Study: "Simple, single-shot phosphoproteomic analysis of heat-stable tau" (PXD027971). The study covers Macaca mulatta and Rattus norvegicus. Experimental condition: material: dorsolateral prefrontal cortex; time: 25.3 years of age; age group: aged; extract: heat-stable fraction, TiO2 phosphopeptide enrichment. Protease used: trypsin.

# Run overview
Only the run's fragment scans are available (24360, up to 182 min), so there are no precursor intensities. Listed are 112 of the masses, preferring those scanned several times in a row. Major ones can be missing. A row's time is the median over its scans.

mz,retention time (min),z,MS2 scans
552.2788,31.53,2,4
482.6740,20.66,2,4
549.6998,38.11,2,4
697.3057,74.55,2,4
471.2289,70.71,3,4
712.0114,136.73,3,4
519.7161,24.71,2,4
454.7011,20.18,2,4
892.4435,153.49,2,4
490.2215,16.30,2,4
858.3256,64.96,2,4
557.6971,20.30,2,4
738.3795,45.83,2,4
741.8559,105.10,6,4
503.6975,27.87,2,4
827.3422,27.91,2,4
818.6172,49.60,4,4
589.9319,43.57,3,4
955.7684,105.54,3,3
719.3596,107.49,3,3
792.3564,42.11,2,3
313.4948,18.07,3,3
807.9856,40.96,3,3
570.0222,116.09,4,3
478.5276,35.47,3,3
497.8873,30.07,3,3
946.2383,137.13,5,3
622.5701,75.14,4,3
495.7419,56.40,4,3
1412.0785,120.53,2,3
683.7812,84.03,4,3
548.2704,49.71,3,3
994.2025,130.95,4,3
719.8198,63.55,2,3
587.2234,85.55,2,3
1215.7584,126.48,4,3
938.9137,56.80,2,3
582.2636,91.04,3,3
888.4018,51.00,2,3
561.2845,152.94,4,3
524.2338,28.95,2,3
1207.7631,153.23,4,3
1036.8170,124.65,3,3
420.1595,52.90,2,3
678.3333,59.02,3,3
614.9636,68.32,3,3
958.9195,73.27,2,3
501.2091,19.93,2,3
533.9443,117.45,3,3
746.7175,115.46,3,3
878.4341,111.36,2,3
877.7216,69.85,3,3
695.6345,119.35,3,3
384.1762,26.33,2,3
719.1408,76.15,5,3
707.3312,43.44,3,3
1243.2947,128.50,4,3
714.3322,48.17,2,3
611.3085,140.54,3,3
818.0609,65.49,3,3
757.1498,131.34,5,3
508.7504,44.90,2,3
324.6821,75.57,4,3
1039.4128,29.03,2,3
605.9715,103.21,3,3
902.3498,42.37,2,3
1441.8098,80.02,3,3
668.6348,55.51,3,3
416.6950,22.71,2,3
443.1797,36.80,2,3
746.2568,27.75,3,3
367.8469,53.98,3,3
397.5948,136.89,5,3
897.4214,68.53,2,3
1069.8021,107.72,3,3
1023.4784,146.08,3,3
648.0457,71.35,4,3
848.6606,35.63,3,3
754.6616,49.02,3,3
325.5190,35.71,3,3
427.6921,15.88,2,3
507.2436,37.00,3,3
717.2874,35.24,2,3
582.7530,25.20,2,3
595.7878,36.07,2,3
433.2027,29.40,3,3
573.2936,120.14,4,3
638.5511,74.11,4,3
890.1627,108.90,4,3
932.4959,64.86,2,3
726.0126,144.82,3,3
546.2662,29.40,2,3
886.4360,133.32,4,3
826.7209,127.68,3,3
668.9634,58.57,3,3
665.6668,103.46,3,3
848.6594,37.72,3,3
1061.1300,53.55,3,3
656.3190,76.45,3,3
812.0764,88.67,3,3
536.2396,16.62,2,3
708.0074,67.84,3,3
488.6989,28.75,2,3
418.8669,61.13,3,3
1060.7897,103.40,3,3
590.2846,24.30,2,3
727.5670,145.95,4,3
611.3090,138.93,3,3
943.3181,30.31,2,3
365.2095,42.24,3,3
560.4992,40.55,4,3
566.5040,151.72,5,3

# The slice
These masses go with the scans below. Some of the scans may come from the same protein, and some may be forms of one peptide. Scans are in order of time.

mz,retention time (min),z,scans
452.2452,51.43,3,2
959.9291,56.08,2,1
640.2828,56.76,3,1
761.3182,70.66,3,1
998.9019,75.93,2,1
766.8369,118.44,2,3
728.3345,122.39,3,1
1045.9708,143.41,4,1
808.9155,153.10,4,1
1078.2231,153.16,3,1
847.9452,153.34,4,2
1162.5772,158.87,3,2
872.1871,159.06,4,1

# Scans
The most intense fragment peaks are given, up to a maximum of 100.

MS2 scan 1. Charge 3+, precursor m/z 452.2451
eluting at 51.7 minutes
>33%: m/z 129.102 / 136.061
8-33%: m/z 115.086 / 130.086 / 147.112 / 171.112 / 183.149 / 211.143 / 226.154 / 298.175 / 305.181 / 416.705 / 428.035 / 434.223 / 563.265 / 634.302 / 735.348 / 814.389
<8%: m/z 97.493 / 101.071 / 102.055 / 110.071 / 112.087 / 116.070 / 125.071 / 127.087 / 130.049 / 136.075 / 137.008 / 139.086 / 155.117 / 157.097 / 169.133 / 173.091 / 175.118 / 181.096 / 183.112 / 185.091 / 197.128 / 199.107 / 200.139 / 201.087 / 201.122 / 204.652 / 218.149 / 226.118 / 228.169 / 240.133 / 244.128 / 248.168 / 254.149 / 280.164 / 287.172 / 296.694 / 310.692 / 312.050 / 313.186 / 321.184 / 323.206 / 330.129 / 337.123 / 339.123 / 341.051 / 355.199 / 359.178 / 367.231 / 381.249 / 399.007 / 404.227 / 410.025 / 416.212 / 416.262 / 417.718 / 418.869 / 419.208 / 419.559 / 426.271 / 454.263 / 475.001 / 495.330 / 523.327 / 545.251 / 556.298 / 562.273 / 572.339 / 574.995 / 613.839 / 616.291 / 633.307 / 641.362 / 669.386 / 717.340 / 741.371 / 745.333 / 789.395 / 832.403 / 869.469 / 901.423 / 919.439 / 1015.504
First choice: PKPLSPTAEESAK (99%)
From: Bassoon presynaptic cytomatrix protein (BSN, F7G7A7)
Peak assignments:
y1: 147.11
y2: 218.15
y3: 305.18
y4: 434.22
y5: 563.27
y6: 634.30
y7: 735.35
y8: 832.40
y8²⁺: 416.71
y9: 919.44
b2: 226.15
b3: 323.21
b5: 523.33
b6²⁺: 310.69
y1-H2O: 129.10
y1-NH3: 130.09
y2-H2O: 200.14
y2-NH3: 201.12
y3-H2O: 287.17
y4-H2O: 416.21
y5-H2O: 545.25
y6-H2O: 616.29
y7-H2O: 717.34
y8-H2O: 814.39
y9-H2O: 901.42
a5: 495.33
int. PLS-H2O: 280.16
int. PLS: 298.18
int. AEE: 330.13
int. KPLS: 426.27
immonium E: 102.06

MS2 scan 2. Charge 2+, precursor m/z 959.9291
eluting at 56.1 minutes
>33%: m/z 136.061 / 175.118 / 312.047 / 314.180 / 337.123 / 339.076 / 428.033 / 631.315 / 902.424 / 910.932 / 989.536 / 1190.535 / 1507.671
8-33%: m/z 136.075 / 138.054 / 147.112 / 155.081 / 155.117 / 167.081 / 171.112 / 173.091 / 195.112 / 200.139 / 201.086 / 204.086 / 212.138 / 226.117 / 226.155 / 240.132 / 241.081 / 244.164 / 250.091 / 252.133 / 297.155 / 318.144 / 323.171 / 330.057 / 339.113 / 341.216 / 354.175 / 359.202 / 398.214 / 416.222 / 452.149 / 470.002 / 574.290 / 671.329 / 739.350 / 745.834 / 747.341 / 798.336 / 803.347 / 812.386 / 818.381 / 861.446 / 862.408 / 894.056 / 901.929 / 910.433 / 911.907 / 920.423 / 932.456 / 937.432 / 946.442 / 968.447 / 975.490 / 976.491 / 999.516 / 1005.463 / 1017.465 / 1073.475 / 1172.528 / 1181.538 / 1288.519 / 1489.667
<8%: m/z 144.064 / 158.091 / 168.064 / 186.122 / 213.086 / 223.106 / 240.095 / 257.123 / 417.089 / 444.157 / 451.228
First choice: KGQPGYPSS[Phospho]AEYSQPSR (65%); KGQPGYPS[Phospho]SAEYSQPSR (20%)
Localization is not certain.
From: Bassoon presynaptic cytomatrix protein (BSN, F7G7A7)
Peak assignments for the first candidate:
y1: 175.12
y3: 359.20
y5: 574.29
y8: 937.43
y11: 1288.52
b2: 186.12
b3: 314.18
b6: 631.32
y1-NH3: 158.09
y11-H3PO4: 1190.54
y14-H3PO4: 1507.67
y15-H3PO4²⁺: 818.38
b3-NH3: 297.16
b5-NH3: 451.23
p-H3PO4²⁺: 910.93
int. PGY: 318.14
immonium Y: 136.08

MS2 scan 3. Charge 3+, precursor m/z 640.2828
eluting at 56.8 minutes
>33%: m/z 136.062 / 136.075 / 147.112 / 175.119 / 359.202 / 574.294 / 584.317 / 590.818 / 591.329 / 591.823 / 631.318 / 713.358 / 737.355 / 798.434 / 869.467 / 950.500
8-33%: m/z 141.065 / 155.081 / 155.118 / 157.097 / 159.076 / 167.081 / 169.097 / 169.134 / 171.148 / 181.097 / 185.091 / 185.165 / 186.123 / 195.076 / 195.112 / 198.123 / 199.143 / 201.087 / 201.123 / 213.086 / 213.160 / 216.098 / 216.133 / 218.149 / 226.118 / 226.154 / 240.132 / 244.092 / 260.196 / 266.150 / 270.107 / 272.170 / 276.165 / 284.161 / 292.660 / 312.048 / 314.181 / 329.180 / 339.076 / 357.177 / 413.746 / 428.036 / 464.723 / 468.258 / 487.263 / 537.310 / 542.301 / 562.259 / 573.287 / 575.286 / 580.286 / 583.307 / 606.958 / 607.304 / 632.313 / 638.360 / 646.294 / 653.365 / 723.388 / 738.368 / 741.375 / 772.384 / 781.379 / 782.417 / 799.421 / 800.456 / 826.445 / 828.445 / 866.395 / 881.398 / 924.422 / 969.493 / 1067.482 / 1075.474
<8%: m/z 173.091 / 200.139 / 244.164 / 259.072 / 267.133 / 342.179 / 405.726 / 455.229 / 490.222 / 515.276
First choice: KGQPGYPS[Phospho]SAEYSQPSR (50%); KGQPGYPSS[Phospho]AEYSQPSR (45%)
Localization is not certain.
From: Bassoon presynaptic cytomatrix protein (BSN, F7G7A7)
Peak assignments for the first candidate:
y1: 175.12
y3: 359.20
y4: 487.26
y5: 574.29
y6: 737.36
y7: 866.40
b2: 186.12
b3: 314.18
b5: 468.26
b6: 631.32
y3-NH3: 342.18
b2-NH3: 169.10
b5-NH3²⁺: 226.12
immonium Y: 136.08

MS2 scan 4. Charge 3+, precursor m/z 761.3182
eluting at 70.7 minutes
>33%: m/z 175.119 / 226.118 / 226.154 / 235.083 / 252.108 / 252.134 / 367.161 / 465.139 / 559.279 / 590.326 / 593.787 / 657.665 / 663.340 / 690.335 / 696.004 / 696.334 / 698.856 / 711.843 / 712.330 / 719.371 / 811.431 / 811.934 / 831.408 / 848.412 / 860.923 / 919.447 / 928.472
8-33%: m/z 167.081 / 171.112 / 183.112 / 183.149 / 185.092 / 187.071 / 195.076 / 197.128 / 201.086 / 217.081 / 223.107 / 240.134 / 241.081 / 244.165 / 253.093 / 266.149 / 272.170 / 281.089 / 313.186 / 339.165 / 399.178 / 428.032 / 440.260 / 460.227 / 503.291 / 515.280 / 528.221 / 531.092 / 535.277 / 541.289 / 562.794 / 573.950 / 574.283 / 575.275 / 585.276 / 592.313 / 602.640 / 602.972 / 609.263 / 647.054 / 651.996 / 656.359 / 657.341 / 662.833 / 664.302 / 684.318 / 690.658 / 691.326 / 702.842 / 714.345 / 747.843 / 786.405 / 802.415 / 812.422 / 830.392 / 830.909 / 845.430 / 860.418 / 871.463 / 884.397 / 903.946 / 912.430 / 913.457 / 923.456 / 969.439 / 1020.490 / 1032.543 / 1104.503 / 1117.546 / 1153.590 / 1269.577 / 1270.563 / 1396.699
First choice: S[Phospho]LS[Phospho]DPKPLS[Phospho]PTAEESAKER (95%)
From: Bassoon presynaptic cytomatrix protein (BSN, F7G7A7)
Peak assignments:
y1: 175.12
y4: 503.29
y5: 590.33
y6: 719.37
y7: 848.41
y8: 919.45
y8²⁺: 460.23
y9: 1020.49
y10: 1117.55
y10²⁺: 559.28
y13²⁺: 747.84
y15²⁺: 860.42
b2: 281.09
y7-H2O: 830.39
y11-H3PO4²⁺: 593.79
y13-H3PO4: 1396.70
y13-H3PO4²⁺: 698.86
y15-H3PO4²⁺: 811.43
b2-H3PO4: 183.11
b4-H3PO4: 465.14
a2: 253.09
y15-H3PO4²⁺ 13C: 811.93
y15²⁺ 13C: 860.92

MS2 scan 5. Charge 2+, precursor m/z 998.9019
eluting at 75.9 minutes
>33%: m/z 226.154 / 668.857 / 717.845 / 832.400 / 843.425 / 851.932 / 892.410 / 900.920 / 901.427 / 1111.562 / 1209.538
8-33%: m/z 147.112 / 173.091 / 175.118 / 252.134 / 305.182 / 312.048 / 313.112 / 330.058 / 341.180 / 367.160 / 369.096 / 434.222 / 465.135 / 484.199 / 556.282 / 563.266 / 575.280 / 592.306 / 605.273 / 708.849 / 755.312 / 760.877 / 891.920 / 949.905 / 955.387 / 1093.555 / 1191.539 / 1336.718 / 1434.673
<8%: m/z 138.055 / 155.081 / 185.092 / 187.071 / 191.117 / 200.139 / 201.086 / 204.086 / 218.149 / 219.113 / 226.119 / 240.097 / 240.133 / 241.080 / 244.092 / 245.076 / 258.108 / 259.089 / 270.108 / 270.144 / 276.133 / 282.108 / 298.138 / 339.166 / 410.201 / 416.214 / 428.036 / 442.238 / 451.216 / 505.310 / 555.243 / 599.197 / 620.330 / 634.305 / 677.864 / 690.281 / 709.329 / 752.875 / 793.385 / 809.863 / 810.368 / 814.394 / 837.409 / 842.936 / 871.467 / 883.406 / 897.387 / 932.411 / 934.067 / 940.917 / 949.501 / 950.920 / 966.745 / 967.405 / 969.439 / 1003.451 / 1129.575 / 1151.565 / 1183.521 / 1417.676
Compared with scan 4, this peptide measures about 285.14 Da lighter. Moved by the same mass: scan 4's y4 to 218.15 (y2 here), y5 to 305.18 (y3 here), y6 to 434.22 (y4 here), y7 to 563.27 (y5 here), y8 to 634.31 (y6 here).
First choice: S[Phospho]LS[Phospho]DPKPLS[Phospho]PTAEESAK (90%)
From: Bassoon presynaptic cytomatrix protein (BSN, F7G7A7)
Peak assignments:
y1: 147.11
y2: 218.15
y3: 305.18
y4: 434.22
y5: 563.27
y6: 634.31
y8: 832.40
y11: 1209.54
y11²⁺: 605.27
y13: 1434.67
y13²⁺: 717.85
y2-H2O: 200.14
y4-H2O: 416.21
y8-H2O: 814.39
y9-H3PO4: 901.43
y9-H3PO4²⁺: 451.22
y11-H3PO4: 1111.56
y11-H2O: 1191.54
y11-H3PO4²⁺: 556.28
y12-H3PO4²⁺: 620.33
y13-H3PO4: 1336.72
y13-H3PO4²⁺: 668.86
y13-H2O²⁺: 708.85
y13-NH3²⁺: 709.33
y15-H3PO4²⁺: 809.86
b4-H3PO4: 465.14
b6-H3PO4: 690.28
p-H3PO4²⁺: 949.91
int. TA-H2O: 155.08
int. TA: 173.09
int. AE: 201.09
int. PK: 226.15
int. EE-H2O: 241.08
int. PTA-H2O: 252.13
int. EE: 259.09
int. PTA: 270.14
int. DPK: 341.18
y15-H3PO4²⁺ 13C: 810.37

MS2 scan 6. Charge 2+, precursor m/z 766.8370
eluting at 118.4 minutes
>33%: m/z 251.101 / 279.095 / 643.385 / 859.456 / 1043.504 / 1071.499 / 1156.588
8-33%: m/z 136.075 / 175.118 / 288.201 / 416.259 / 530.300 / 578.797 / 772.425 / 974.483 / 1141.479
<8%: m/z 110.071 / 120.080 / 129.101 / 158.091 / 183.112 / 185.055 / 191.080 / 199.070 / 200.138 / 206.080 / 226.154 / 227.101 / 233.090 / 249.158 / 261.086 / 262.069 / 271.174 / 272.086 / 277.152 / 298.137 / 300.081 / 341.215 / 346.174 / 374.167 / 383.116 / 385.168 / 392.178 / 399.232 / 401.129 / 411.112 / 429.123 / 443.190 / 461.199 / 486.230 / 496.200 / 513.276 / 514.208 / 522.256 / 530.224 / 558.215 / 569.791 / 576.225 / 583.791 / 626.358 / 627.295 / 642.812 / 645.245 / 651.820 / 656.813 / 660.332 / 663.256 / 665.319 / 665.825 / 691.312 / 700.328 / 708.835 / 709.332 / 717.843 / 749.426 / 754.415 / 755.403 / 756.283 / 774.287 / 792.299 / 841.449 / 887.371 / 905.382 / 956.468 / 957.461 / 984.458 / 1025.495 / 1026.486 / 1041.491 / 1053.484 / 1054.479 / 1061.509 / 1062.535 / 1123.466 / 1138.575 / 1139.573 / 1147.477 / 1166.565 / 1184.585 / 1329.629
First choice: DYLS[Phospho]DSELNQLR (99%)
From: Bassoon presynaptic cytomatrix protein (BSN, F7G7A7)
Peak assignments:
y1: 175.12
y2: 288.20
y3: 416.26
y4: 530.30
y5: 643.39
y6: 772.43
y7: 859.46
y8: 974.48
y9: 1141.48
b2: 279.10
b3: 392.18
y1-NH3: 158.09
y2-NH3: 271.17
y3-NH3: 399.23
y4-NH3: 513.28
y5-NH3: 626.36
y6-H2O: 754.42
y6-NH3: 755.40
y7-H2O: 841.45
y8-H2O: 956.47
y8-NH3: 957.46
y9-H3PO4: 1043.50
y9-H2O: 1123.47
y9-H3PO4²⁺: 522.26
y10-H3PO4: 1156.59
y10-H3PO4²⁺: 578.80
y11-H3PO4²⁺: 660.33
b2-H2O: 261.09
b3-H2O: 374.17
b4-H3PO4: 461.20
b5-H3PO4: 576.23
b6-H3PO4: 663.26
b7-H3PO4: 792.30
b8-H3PO4: 905.38
b10-H3PO4: 1147.48
a2: 251.10
p-H3PO4²⁺: 717.84
int. YL-CO: 249.16
int. YL: 277.15
immonium Y: 136.08

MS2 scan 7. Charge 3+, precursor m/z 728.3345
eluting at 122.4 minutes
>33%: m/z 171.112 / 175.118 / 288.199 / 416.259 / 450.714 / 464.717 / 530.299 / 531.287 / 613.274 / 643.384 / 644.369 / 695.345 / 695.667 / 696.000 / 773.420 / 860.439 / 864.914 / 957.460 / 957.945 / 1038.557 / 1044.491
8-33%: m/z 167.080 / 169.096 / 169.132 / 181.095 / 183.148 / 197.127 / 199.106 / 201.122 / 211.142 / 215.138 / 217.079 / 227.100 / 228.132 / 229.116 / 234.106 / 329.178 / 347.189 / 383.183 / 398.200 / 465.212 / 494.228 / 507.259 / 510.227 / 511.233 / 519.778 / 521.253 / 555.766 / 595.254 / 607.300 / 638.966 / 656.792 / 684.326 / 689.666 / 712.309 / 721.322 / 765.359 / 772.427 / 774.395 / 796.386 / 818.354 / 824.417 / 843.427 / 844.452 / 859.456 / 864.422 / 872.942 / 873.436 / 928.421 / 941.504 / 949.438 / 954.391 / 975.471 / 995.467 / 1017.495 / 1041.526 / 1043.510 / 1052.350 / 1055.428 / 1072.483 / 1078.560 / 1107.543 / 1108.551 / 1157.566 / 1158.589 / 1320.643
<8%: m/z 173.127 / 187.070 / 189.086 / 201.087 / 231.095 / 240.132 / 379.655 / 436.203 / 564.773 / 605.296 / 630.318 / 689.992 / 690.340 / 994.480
Relative to scan 6, the neutral mass is about 650.32 Da heavier. Recurring here: that scan's y1, y2 and y3.
First choice: GLGEHRDYLSDS[Phospho]ELN[Deamidated]QLR (75%); GLGEHRDYLS[Phospho]DSELNQLR as its M+1 isotope (15%)
From: Bassoon presynaptic cytomatrix protein (BSN, F7G7A7)
Peak assignments for the first candidate:
y1: 175.12
y2: 288.20
y3: 416.26
y4: 531.29
y5: 644.37
y6: 773.42
y8: 1055.43
b2: 171.11
b3: 228.13
b5: 494.23
b7: 765.36
b7²⁺: 383.18
b8: 928.42
b8²⁺: 464.72
b9²⁺: 521.25
b10²⁺: 564.77
y8-H3PO4: 957.46
y9-H3PO4: 1044.49
y10-H3PO4: 1157.57
y11-H3PO4: 1320.64
y13-H3PO4²⁺: 796.39
y14-H3PO4²⁺: 864.91
y16-H3PO4²⁺: 957.95
b10-H2O²⁺: 555.77
b11-H2O²⁺: 613.27
b12-H3PO4²⁺: 656.79
b13-H3PO4²⁺: 721.32
p-H3PO4³⁺: 695.67
int. LS-CO: 173.13
int. GE: 187.07
int. LS: 201.12
int. LN[Deamidated]: 229.12
p-H3PO4³⁺ 13C: 696.00

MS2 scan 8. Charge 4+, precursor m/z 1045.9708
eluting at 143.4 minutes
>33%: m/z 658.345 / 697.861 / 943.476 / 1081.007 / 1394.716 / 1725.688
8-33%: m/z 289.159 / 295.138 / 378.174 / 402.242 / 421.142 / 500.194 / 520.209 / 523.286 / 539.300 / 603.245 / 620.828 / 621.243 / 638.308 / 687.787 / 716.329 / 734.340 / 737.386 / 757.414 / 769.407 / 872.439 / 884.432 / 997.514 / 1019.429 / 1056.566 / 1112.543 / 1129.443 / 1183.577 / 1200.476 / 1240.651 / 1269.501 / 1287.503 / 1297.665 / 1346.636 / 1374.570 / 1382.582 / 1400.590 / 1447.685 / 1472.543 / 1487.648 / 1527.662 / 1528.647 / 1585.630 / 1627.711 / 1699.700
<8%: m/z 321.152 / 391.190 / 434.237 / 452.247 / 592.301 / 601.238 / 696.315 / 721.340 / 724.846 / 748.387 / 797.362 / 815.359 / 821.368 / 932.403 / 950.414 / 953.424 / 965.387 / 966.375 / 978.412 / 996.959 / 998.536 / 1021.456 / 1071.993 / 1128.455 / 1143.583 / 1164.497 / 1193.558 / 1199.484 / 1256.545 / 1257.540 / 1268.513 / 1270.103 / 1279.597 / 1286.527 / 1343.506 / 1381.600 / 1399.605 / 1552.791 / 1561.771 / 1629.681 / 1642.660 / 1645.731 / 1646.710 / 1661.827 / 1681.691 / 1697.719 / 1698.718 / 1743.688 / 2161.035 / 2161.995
First choice: AAEPNN[Deamidated]HTEYASIQTS[Phospho]PQPASEDTLTYADLDMVHLNR (50%); AAEPN[Deamidated]NHTEYASIQTS[Phospho]PQPASEDTLTYADLDMVHLNR (40%)
From: Signal regulatory protein alpha (SIRPA, A0A5F7ZTA6)
Peak assignments for the first candidate:
y2: 289.16
y3: 402.24
y4: 539.30
y6: 769.41
y7: 884.43
y8: 997.51
y9: 1112.54
y10: 1183.58
y11: 1346.64
y12: 1447.69
y14: 1661.83
y17²⁺: 996.96
y19²⁺: 1081.01
y21²⁺: 1193.56
b9: 965.39
b10: 1128.46
b11: 1199.48
b12: 1286.53
b13: 1399.61
b14: 1527.66
y19-H2O²⁺: 1071.99
b12-H2O: 1268.51
b12-NH3: 1269.50
b13-H2O: 1381.60
b13-NH3: 1382.58
b16-H3PO4: 1697.72
p-H3PO4⁴⁺: 1021.46
int. PASED: 500.19
int. PASEDT: 601.24
b16-H3PO4 13C: 1698.72

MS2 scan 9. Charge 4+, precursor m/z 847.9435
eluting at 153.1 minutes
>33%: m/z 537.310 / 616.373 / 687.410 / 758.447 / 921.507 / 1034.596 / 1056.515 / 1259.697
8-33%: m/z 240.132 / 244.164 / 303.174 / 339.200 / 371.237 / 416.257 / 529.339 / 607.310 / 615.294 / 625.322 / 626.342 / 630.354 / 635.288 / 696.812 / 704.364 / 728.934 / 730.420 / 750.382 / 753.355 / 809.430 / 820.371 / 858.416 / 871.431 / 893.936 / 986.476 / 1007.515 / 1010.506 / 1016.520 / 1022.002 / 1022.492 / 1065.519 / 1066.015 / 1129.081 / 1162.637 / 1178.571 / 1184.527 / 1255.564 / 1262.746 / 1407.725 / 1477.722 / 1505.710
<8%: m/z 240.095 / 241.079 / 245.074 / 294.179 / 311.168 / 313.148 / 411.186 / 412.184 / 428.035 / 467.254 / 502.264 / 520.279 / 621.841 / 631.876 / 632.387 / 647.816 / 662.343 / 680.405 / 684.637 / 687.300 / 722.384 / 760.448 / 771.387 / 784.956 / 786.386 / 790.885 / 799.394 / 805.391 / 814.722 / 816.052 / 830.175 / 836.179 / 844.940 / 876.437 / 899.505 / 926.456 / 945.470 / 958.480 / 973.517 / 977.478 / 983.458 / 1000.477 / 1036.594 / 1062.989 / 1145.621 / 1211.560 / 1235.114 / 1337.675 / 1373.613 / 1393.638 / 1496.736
First choice: RTLPS[Phospho]PPPEEAHLPLAGQASPQLYAASLLQR (98%)
From: Bassoon presynaptic cytomatrix protein (BSN, F7G7A7)
Peak assignments:
y2: 303.17
y3: 416.26
y4: 529.34
y5: 616.37
y6: 687.41
y7: 758.45
y8: 921.51
y9: 1034.60
y10: 1162.64
y11: 1259.70
y11²⁺: 630.35
b3: 371.24
b5: 635.29
b8: 926.46
b10: 1184.53
b11: 1255.56
b12²⁺: 696.81
b13: 1505.71
b13²⁺: 753.36
b15²⁺: 858.42
b16²⁺: 893.94
b17³⁺: 615.29
b18²⁺: 986.48
b19²⁺: 1022.00
b20²⁺: 1065.52
y10-NH3: 1145.62
y11-NH3²⁺: 621.84
b5-H3PO4: 537.31
b12-H3PO4²⁺: 647.82
b13-H3PO4: 1407.73
b13-H3PO4²⁺: 704.36
b15-H3PO4²⁺: 809.43
b16-H3PO4²⁺: 844.94
b18-H2O²⁺: 977.48
b20-H3PO4²⁺: 1016.52
b20-H2O²⁺: 1056.52
b22-H3PO4²⁺: 1129.08
int. SPQ: 313.15
int. PQL: 339.20
int. PLAGQ: 467.25
int. PQLY: 502.26
b20²⁺ 13C: 1066.02

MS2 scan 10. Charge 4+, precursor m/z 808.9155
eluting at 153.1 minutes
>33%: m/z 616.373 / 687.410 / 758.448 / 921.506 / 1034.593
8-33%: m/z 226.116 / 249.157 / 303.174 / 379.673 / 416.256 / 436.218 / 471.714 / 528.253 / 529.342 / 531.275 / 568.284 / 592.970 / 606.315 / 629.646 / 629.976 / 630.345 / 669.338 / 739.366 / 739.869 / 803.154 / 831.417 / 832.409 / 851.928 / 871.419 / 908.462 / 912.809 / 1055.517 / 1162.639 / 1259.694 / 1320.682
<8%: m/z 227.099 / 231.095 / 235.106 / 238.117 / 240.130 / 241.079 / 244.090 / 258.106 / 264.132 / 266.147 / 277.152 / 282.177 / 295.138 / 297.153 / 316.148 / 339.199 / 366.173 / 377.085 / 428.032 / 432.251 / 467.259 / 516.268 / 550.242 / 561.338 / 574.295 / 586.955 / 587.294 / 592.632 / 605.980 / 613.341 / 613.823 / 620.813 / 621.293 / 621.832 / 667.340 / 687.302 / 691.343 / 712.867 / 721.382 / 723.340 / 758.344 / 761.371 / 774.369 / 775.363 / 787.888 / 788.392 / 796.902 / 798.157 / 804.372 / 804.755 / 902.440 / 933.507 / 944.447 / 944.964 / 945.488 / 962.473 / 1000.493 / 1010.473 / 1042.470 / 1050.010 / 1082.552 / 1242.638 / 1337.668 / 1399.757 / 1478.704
Compared with scan 9, this peptide measures about 156.11 Da lighter. The peaks in common include that scan's y5, y6, y7, y8, y9, y10, y11 and y11²⁺.
First choice: TLPSPPPEEAHLPLAGQAS[Phospho]PQLYAASLLQR (80%); TLPS[Phospho]PPPEEAHLPLAGQASPQLYAASLLQR (10%)
Localization is not certain.
From: Bassoon presynaptic cytomatrix protein (BSN, F7G7A7)
Peak assignments for the first candidate:
y2: 303.17
y3: 416.26
y4: 529.34
y5: 616.37
y6: 687.41
y7: 758.45
y8: 921.51
y9: 1034.59
y10: 1162.64
y11: 1259.69
y11²⁺: 630.35
y26³⁺: 945.49
y11-NH3²⁺: 621.83
y13-H3PO4: 1399.76
y18-H3PO4²⁺: 933.51
int. PQ: 226.12
int. PE: 227.10
int. YA: 235.11
int. LY-CO: 249.16
int. LY: 277.15
int. PLA: 282.18
int. PQL: 339.20
int. PLAGQ: 467.26

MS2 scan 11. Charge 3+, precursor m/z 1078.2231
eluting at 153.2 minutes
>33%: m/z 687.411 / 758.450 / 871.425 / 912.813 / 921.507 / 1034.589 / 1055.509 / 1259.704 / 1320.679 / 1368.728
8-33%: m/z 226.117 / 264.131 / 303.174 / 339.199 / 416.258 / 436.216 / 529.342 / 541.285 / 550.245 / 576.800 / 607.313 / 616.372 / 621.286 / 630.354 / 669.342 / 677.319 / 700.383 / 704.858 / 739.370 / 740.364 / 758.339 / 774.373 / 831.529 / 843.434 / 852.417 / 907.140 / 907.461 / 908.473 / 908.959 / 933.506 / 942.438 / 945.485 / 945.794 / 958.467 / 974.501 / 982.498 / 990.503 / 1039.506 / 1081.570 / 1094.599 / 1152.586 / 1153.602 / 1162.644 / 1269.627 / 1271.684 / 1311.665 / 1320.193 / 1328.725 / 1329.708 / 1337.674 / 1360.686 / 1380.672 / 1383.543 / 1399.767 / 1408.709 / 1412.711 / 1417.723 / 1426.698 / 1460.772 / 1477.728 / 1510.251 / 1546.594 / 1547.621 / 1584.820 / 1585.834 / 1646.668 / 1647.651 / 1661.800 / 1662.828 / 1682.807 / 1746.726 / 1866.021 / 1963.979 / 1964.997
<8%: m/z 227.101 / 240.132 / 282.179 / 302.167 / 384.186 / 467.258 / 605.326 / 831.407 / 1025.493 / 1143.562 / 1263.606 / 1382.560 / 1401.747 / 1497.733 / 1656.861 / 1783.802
Against scan 9, the neutral mass is about 156.10 Da lighter. The peaks in common include that scan's y5, y6, y7, y8, y9, y10, y11 and y11²⁺.
First choice: TLPSPPPEEAHLPLAGQAS[Phospho]PQLYAASLLQR (99%)
From: Bassoon presynaptic cytomatrix protein (BSN, F7G7A7)
Peak assignments:
y2: 303.17
y3: 416.26
y4: 529.34
y5: 616.37
y6: 687.41
y7: 758.45
y8: 921.51
y9: 1034.59
y10: 1162.64
y11: 1259.70
y11²⁺: 630.35
y12: 1426.70
y13: 1497.73
y15: 1682.81
y18: 1963.98
y18²⁺: 982.50
y26²⁺: 1417.72
b12: 1269.63
y12-H3PO4: 1328.73
y12-H2O²⁺: 704.86
y13-H3PO4: 1399.77
y13-H3PO4²⁺: 700.38
y13-H2O²⁺: 740.36
y15-H3PO4: 1584.82
y18-H3PO4: 1866.02
y18-H3PO4²⁺: 933.51
y23-NH3²⁺: 1263.61
y24-H2O²⁺: 1311.67
y25-H3PO4²⁺: 1320.19
y26-H3PO4²⁺: 1368.73
y28-H3PO4²⁺: 1460.77
int. PQ: 226.12
int. PE: 227.10
int. PLA: 282.18
int. PQL: 339.20
int. PLAGQ: 467.26
int. PPPEE: 550.25
int. PPPEEA: 621.29
int. PEEAHL: 677.32
y15-H3PO4 13C: 1585.83
y18 13C: 1965.00

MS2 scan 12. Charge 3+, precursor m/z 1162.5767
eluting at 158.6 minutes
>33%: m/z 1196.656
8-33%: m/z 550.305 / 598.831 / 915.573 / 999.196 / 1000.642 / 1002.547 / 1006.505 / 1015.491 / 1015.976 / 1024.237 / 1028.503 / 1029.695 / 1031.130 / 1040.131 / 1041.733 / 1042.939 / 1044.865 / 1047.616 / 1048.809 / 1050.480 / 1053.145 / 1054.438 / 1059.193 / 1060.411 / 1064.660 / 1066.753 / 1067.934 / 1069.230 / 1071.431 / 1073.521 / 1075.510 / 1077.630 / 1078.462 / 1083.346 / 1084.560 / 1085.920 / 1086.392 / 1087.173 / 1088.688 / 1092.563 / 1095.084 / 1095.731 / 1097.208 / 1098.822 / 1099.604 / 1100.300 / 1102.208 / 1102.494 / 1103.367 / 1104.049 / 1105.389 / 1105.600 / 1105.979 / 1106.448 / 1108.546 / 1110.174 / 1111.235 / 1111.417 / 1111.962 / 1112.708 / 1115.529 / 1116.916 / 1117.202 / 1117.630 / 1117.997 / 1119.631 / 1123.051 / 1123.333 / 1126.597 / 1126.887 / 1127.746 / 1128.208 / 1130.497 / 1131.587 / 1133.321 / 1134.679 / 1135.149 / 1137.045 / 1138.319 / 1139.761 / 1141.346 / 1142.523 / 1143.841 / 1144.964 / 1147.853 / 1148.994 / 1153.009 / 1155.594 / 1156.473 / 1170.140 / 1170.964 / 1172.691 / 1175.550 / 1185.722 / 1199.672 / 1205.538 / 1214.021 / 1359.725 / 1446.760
First choice: ISKFS[Phospho]PIEEAKDVESDLASYPPPAVSSSLVSR (50%); IS[Phospho]KFSPIEEAKDVESDLASYPPPAVSSSLVSR (10%)
Localization is not certain.
From: Bassoon presynaptic cytomatrix protein (BSN, F7G7A7), if the peptide is right
Peak assignments for the first candidate:
y10: 1002.55
y11: 1099.60
y11²⁺: 550.31
y12: 1196.66
y12²⁺: 598.83
y13: 1359.73
y14: 1446.76
b10-H3PO4: 1084.56

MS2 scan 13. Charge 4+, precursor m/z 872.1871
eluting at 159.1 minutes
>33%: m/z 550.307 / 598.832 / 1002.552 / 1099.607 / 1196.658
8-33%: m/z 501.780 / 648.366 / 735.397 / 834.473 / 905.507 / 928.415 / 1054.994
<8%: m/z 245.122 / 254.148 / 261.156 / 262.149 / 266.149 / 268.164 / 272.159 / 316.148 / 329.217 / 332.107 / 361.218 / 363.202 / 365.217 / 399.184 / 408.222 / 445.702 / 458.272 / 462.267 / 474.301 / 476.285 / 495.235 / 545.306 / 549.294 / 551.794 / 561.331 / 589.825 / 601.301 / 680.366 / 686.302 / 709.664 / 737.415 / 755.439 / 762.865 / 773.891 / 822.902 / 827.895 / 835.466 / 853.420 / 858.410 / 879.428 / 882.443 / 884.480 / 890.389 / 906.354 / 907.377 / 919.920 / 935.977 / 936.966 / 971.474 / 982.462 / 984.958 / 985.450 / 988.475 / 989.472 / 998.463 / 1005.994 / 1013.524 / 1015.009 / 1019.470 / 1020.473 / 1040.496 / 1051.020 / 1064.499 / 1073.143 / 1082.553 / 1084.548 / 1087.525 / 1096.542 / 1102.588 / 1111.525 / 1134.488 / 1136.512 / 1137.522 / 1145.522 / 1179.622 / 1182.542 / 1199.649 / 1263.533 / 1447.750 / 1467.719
First choice: ISKFS[Phospho]PIEEAKDVESDLASYPPPAVSSSLVSR (99%)
From: Bassoon presynaptic cytomatrix protein (BSN, F7G7A7)
Peak assignments:
y2: 262.15
y3: 361.22
y4: 474.30
y5: 561.33
y6: 648.37
y7: 735.40
y8: 834.47
y9: 905.51
y10: 1002.55
y10²⁺: 501.78
y11: 1099.61
y11²⁺: 550.31
y12: 1196.66
y12²⁺: 598.83
y13²⁺: 680.37
b3: 329.22
b4: 476.29
b7: 853.42
b8: 982.46
b10: 1182.54
b13²⁺: 762.87
b16²⁺: 928.42
b17²⁺: 984.96
b18²⁺: 1020.47
b19³⁺: 709.66
b20²⁺: 1145.52
y2-NH3: 245.12
y12-NH3: 1179.62
y12-H2O²⁺: 589.83
b4-H2O: 458.27
b5-H3PO4: 545.31
b7-H3PO4: 755.44
b8-H3PO4: 884.48
b9-H3PO4: 1013.52
b16-H3PO4²⁺: 879.43
b17-H3PO4²⁺: 935.98
b19-H3PO4²⁺: 1015.01
b19-H2O²⁺: 1054.99
b20-H3PO4²⁺: 1096.54
b20-H2O²⁺: 1136.51
int. LAS-H2O: 254.15
int. PPA: 266.15
int. PAV: 268.16
int. LAS: 272.16
int. VES: 316.15
int. ESD: 332.11
int. SKF: 363.20
int. PPAV: 365.22
int. PPPAV: 462.27
b17²⁺ 13C: 985.45

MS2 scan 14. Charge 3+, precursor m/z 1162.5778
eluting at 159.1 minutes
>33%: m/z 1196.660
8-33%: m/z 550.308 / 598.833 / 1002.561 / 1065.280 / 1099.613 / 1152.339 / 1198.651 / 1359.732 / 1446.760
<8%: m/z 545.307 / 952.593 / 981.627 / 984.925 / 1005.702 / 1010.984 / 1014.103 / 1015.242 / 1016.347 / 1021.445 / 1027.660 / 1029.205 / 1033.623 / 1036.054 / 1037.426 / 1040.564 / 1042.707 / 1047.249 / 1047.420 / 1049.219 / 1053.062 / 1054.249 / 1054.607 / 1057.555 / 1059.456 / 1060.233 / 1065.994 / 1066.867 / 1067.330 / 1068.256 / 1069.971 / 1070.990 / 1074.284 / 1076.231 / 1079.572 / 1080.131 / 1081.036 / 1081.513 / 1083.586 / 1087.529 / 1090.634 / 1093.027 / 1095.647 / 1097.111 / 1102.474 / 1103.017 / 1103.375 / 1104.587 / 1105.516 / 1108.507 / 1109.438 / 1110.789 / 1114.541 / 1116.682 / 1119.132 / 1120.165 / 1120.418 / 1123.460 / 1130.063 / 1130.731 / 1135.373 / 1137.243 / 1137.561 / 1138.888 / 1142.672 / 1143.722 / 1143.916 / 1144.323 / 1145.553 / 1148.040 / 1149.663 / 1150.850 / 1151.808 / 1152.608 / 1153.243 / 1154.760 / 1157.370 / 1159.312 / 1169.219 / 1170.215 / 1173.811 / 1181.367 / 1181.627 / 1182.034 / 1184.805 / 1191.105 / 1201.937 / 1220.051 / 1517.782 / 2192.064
Same neutral mass as scan 13, at another charge and at about the same time. Recurring here: that scan's y10, y11, y11²⁺, y12 and y12²⁺.
First choice: ISKFS[Phospho]PIEEAKDVESDLASYPPPAVSSSLVSR (70%); IS[Phospho]KFSPIEEAKDVESDLASYPPPAVSSSLVSR (10%); ISKFSPIEEAKDVES[Phospho]DLASYPPPAVSSSLVSR (5%)
Localization is not certain.
From: Bassoon presynaptic cytomatrix protein (BSN, F7G7A7)
Peak assignments for the first candidate:
y10: 1002.56
y11: 1099.61
y11²⁺: 550.31
y12: 1196.66
y12²⁺: 598.83
y13: 1359.73
y14: 1446.76
y15: 1517.78
y22²⁺: 1152.61
b20²⁺: 1145.55
b5-H3PO4: 545.31
b20-H3PO4: 2192.06

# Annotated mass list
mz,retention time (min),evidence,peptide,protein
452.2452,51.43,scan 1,PKPLSPTAEESAK,BSN
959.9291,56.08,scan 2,KGQPGYPSS[Phospho]AEYSQPSR (site uncertain),BSN
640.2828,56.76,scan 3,KGQPGYPS[Phospho]SAEYSQPSR (site uncertain),BSN
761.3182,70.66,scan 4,S[Phospho]LS[Phospho]DPKPLS[Phospho]PTAEESAKER,BSN
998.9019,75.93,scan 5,S[Phospho]LS[Phospho]DPKPLS[Phospho]PTAEESAK,BSN
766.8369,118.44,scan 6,DYLS[Phospho]DSELNQLR,BSN
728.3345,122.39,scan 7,GLGEHRDYLSDS[Phospho]ELN[Deamidated]QLR (modification uncertain),BSN
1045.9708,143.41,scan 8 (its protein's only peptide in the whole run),AAEPNN[Deamidated]HTEYASIQTS[Phospho]PQPASEDTLTYADLDMVHLNR (uncertain),SIRPA (rests on one peptide)
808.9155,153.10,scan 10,TLPSPPPEEAHLPLAGQAS[Phospho]PQLYAASLLQR (site uncertain),BSN
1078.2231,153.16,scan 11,TLPSPPPEEAHLPLAGQAS[Phospho]PQLYAASLLQR,BSN
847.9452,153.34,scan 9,RTLPS[Phospho]PPPEEAHLPLAGQASPQLYAASLLQR,BSN
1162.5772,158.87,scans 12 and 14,ISKFS[Phospho]PIEEAKDVESDLASYPPPAVSSSLVSR (site uncertain),BSN
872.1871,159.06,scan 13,ISKFS[Phospho]PIEEAKDVESDLASYPPPAVSSSLVSR,BSN

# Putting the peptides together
- Scans 1, 2, 3, 4, 5, 6, 7, 9, 10, 11, 13 and 14: 9 peptides of Bassoon presynaptic cytomatrix protein (BSN, F7G7A7). These scans cover residues 2631-2649, 2677-2707, 2786-2803, 3151-3182 and 3478-3494 of its 3722 residues. Scan 12 may belong here too.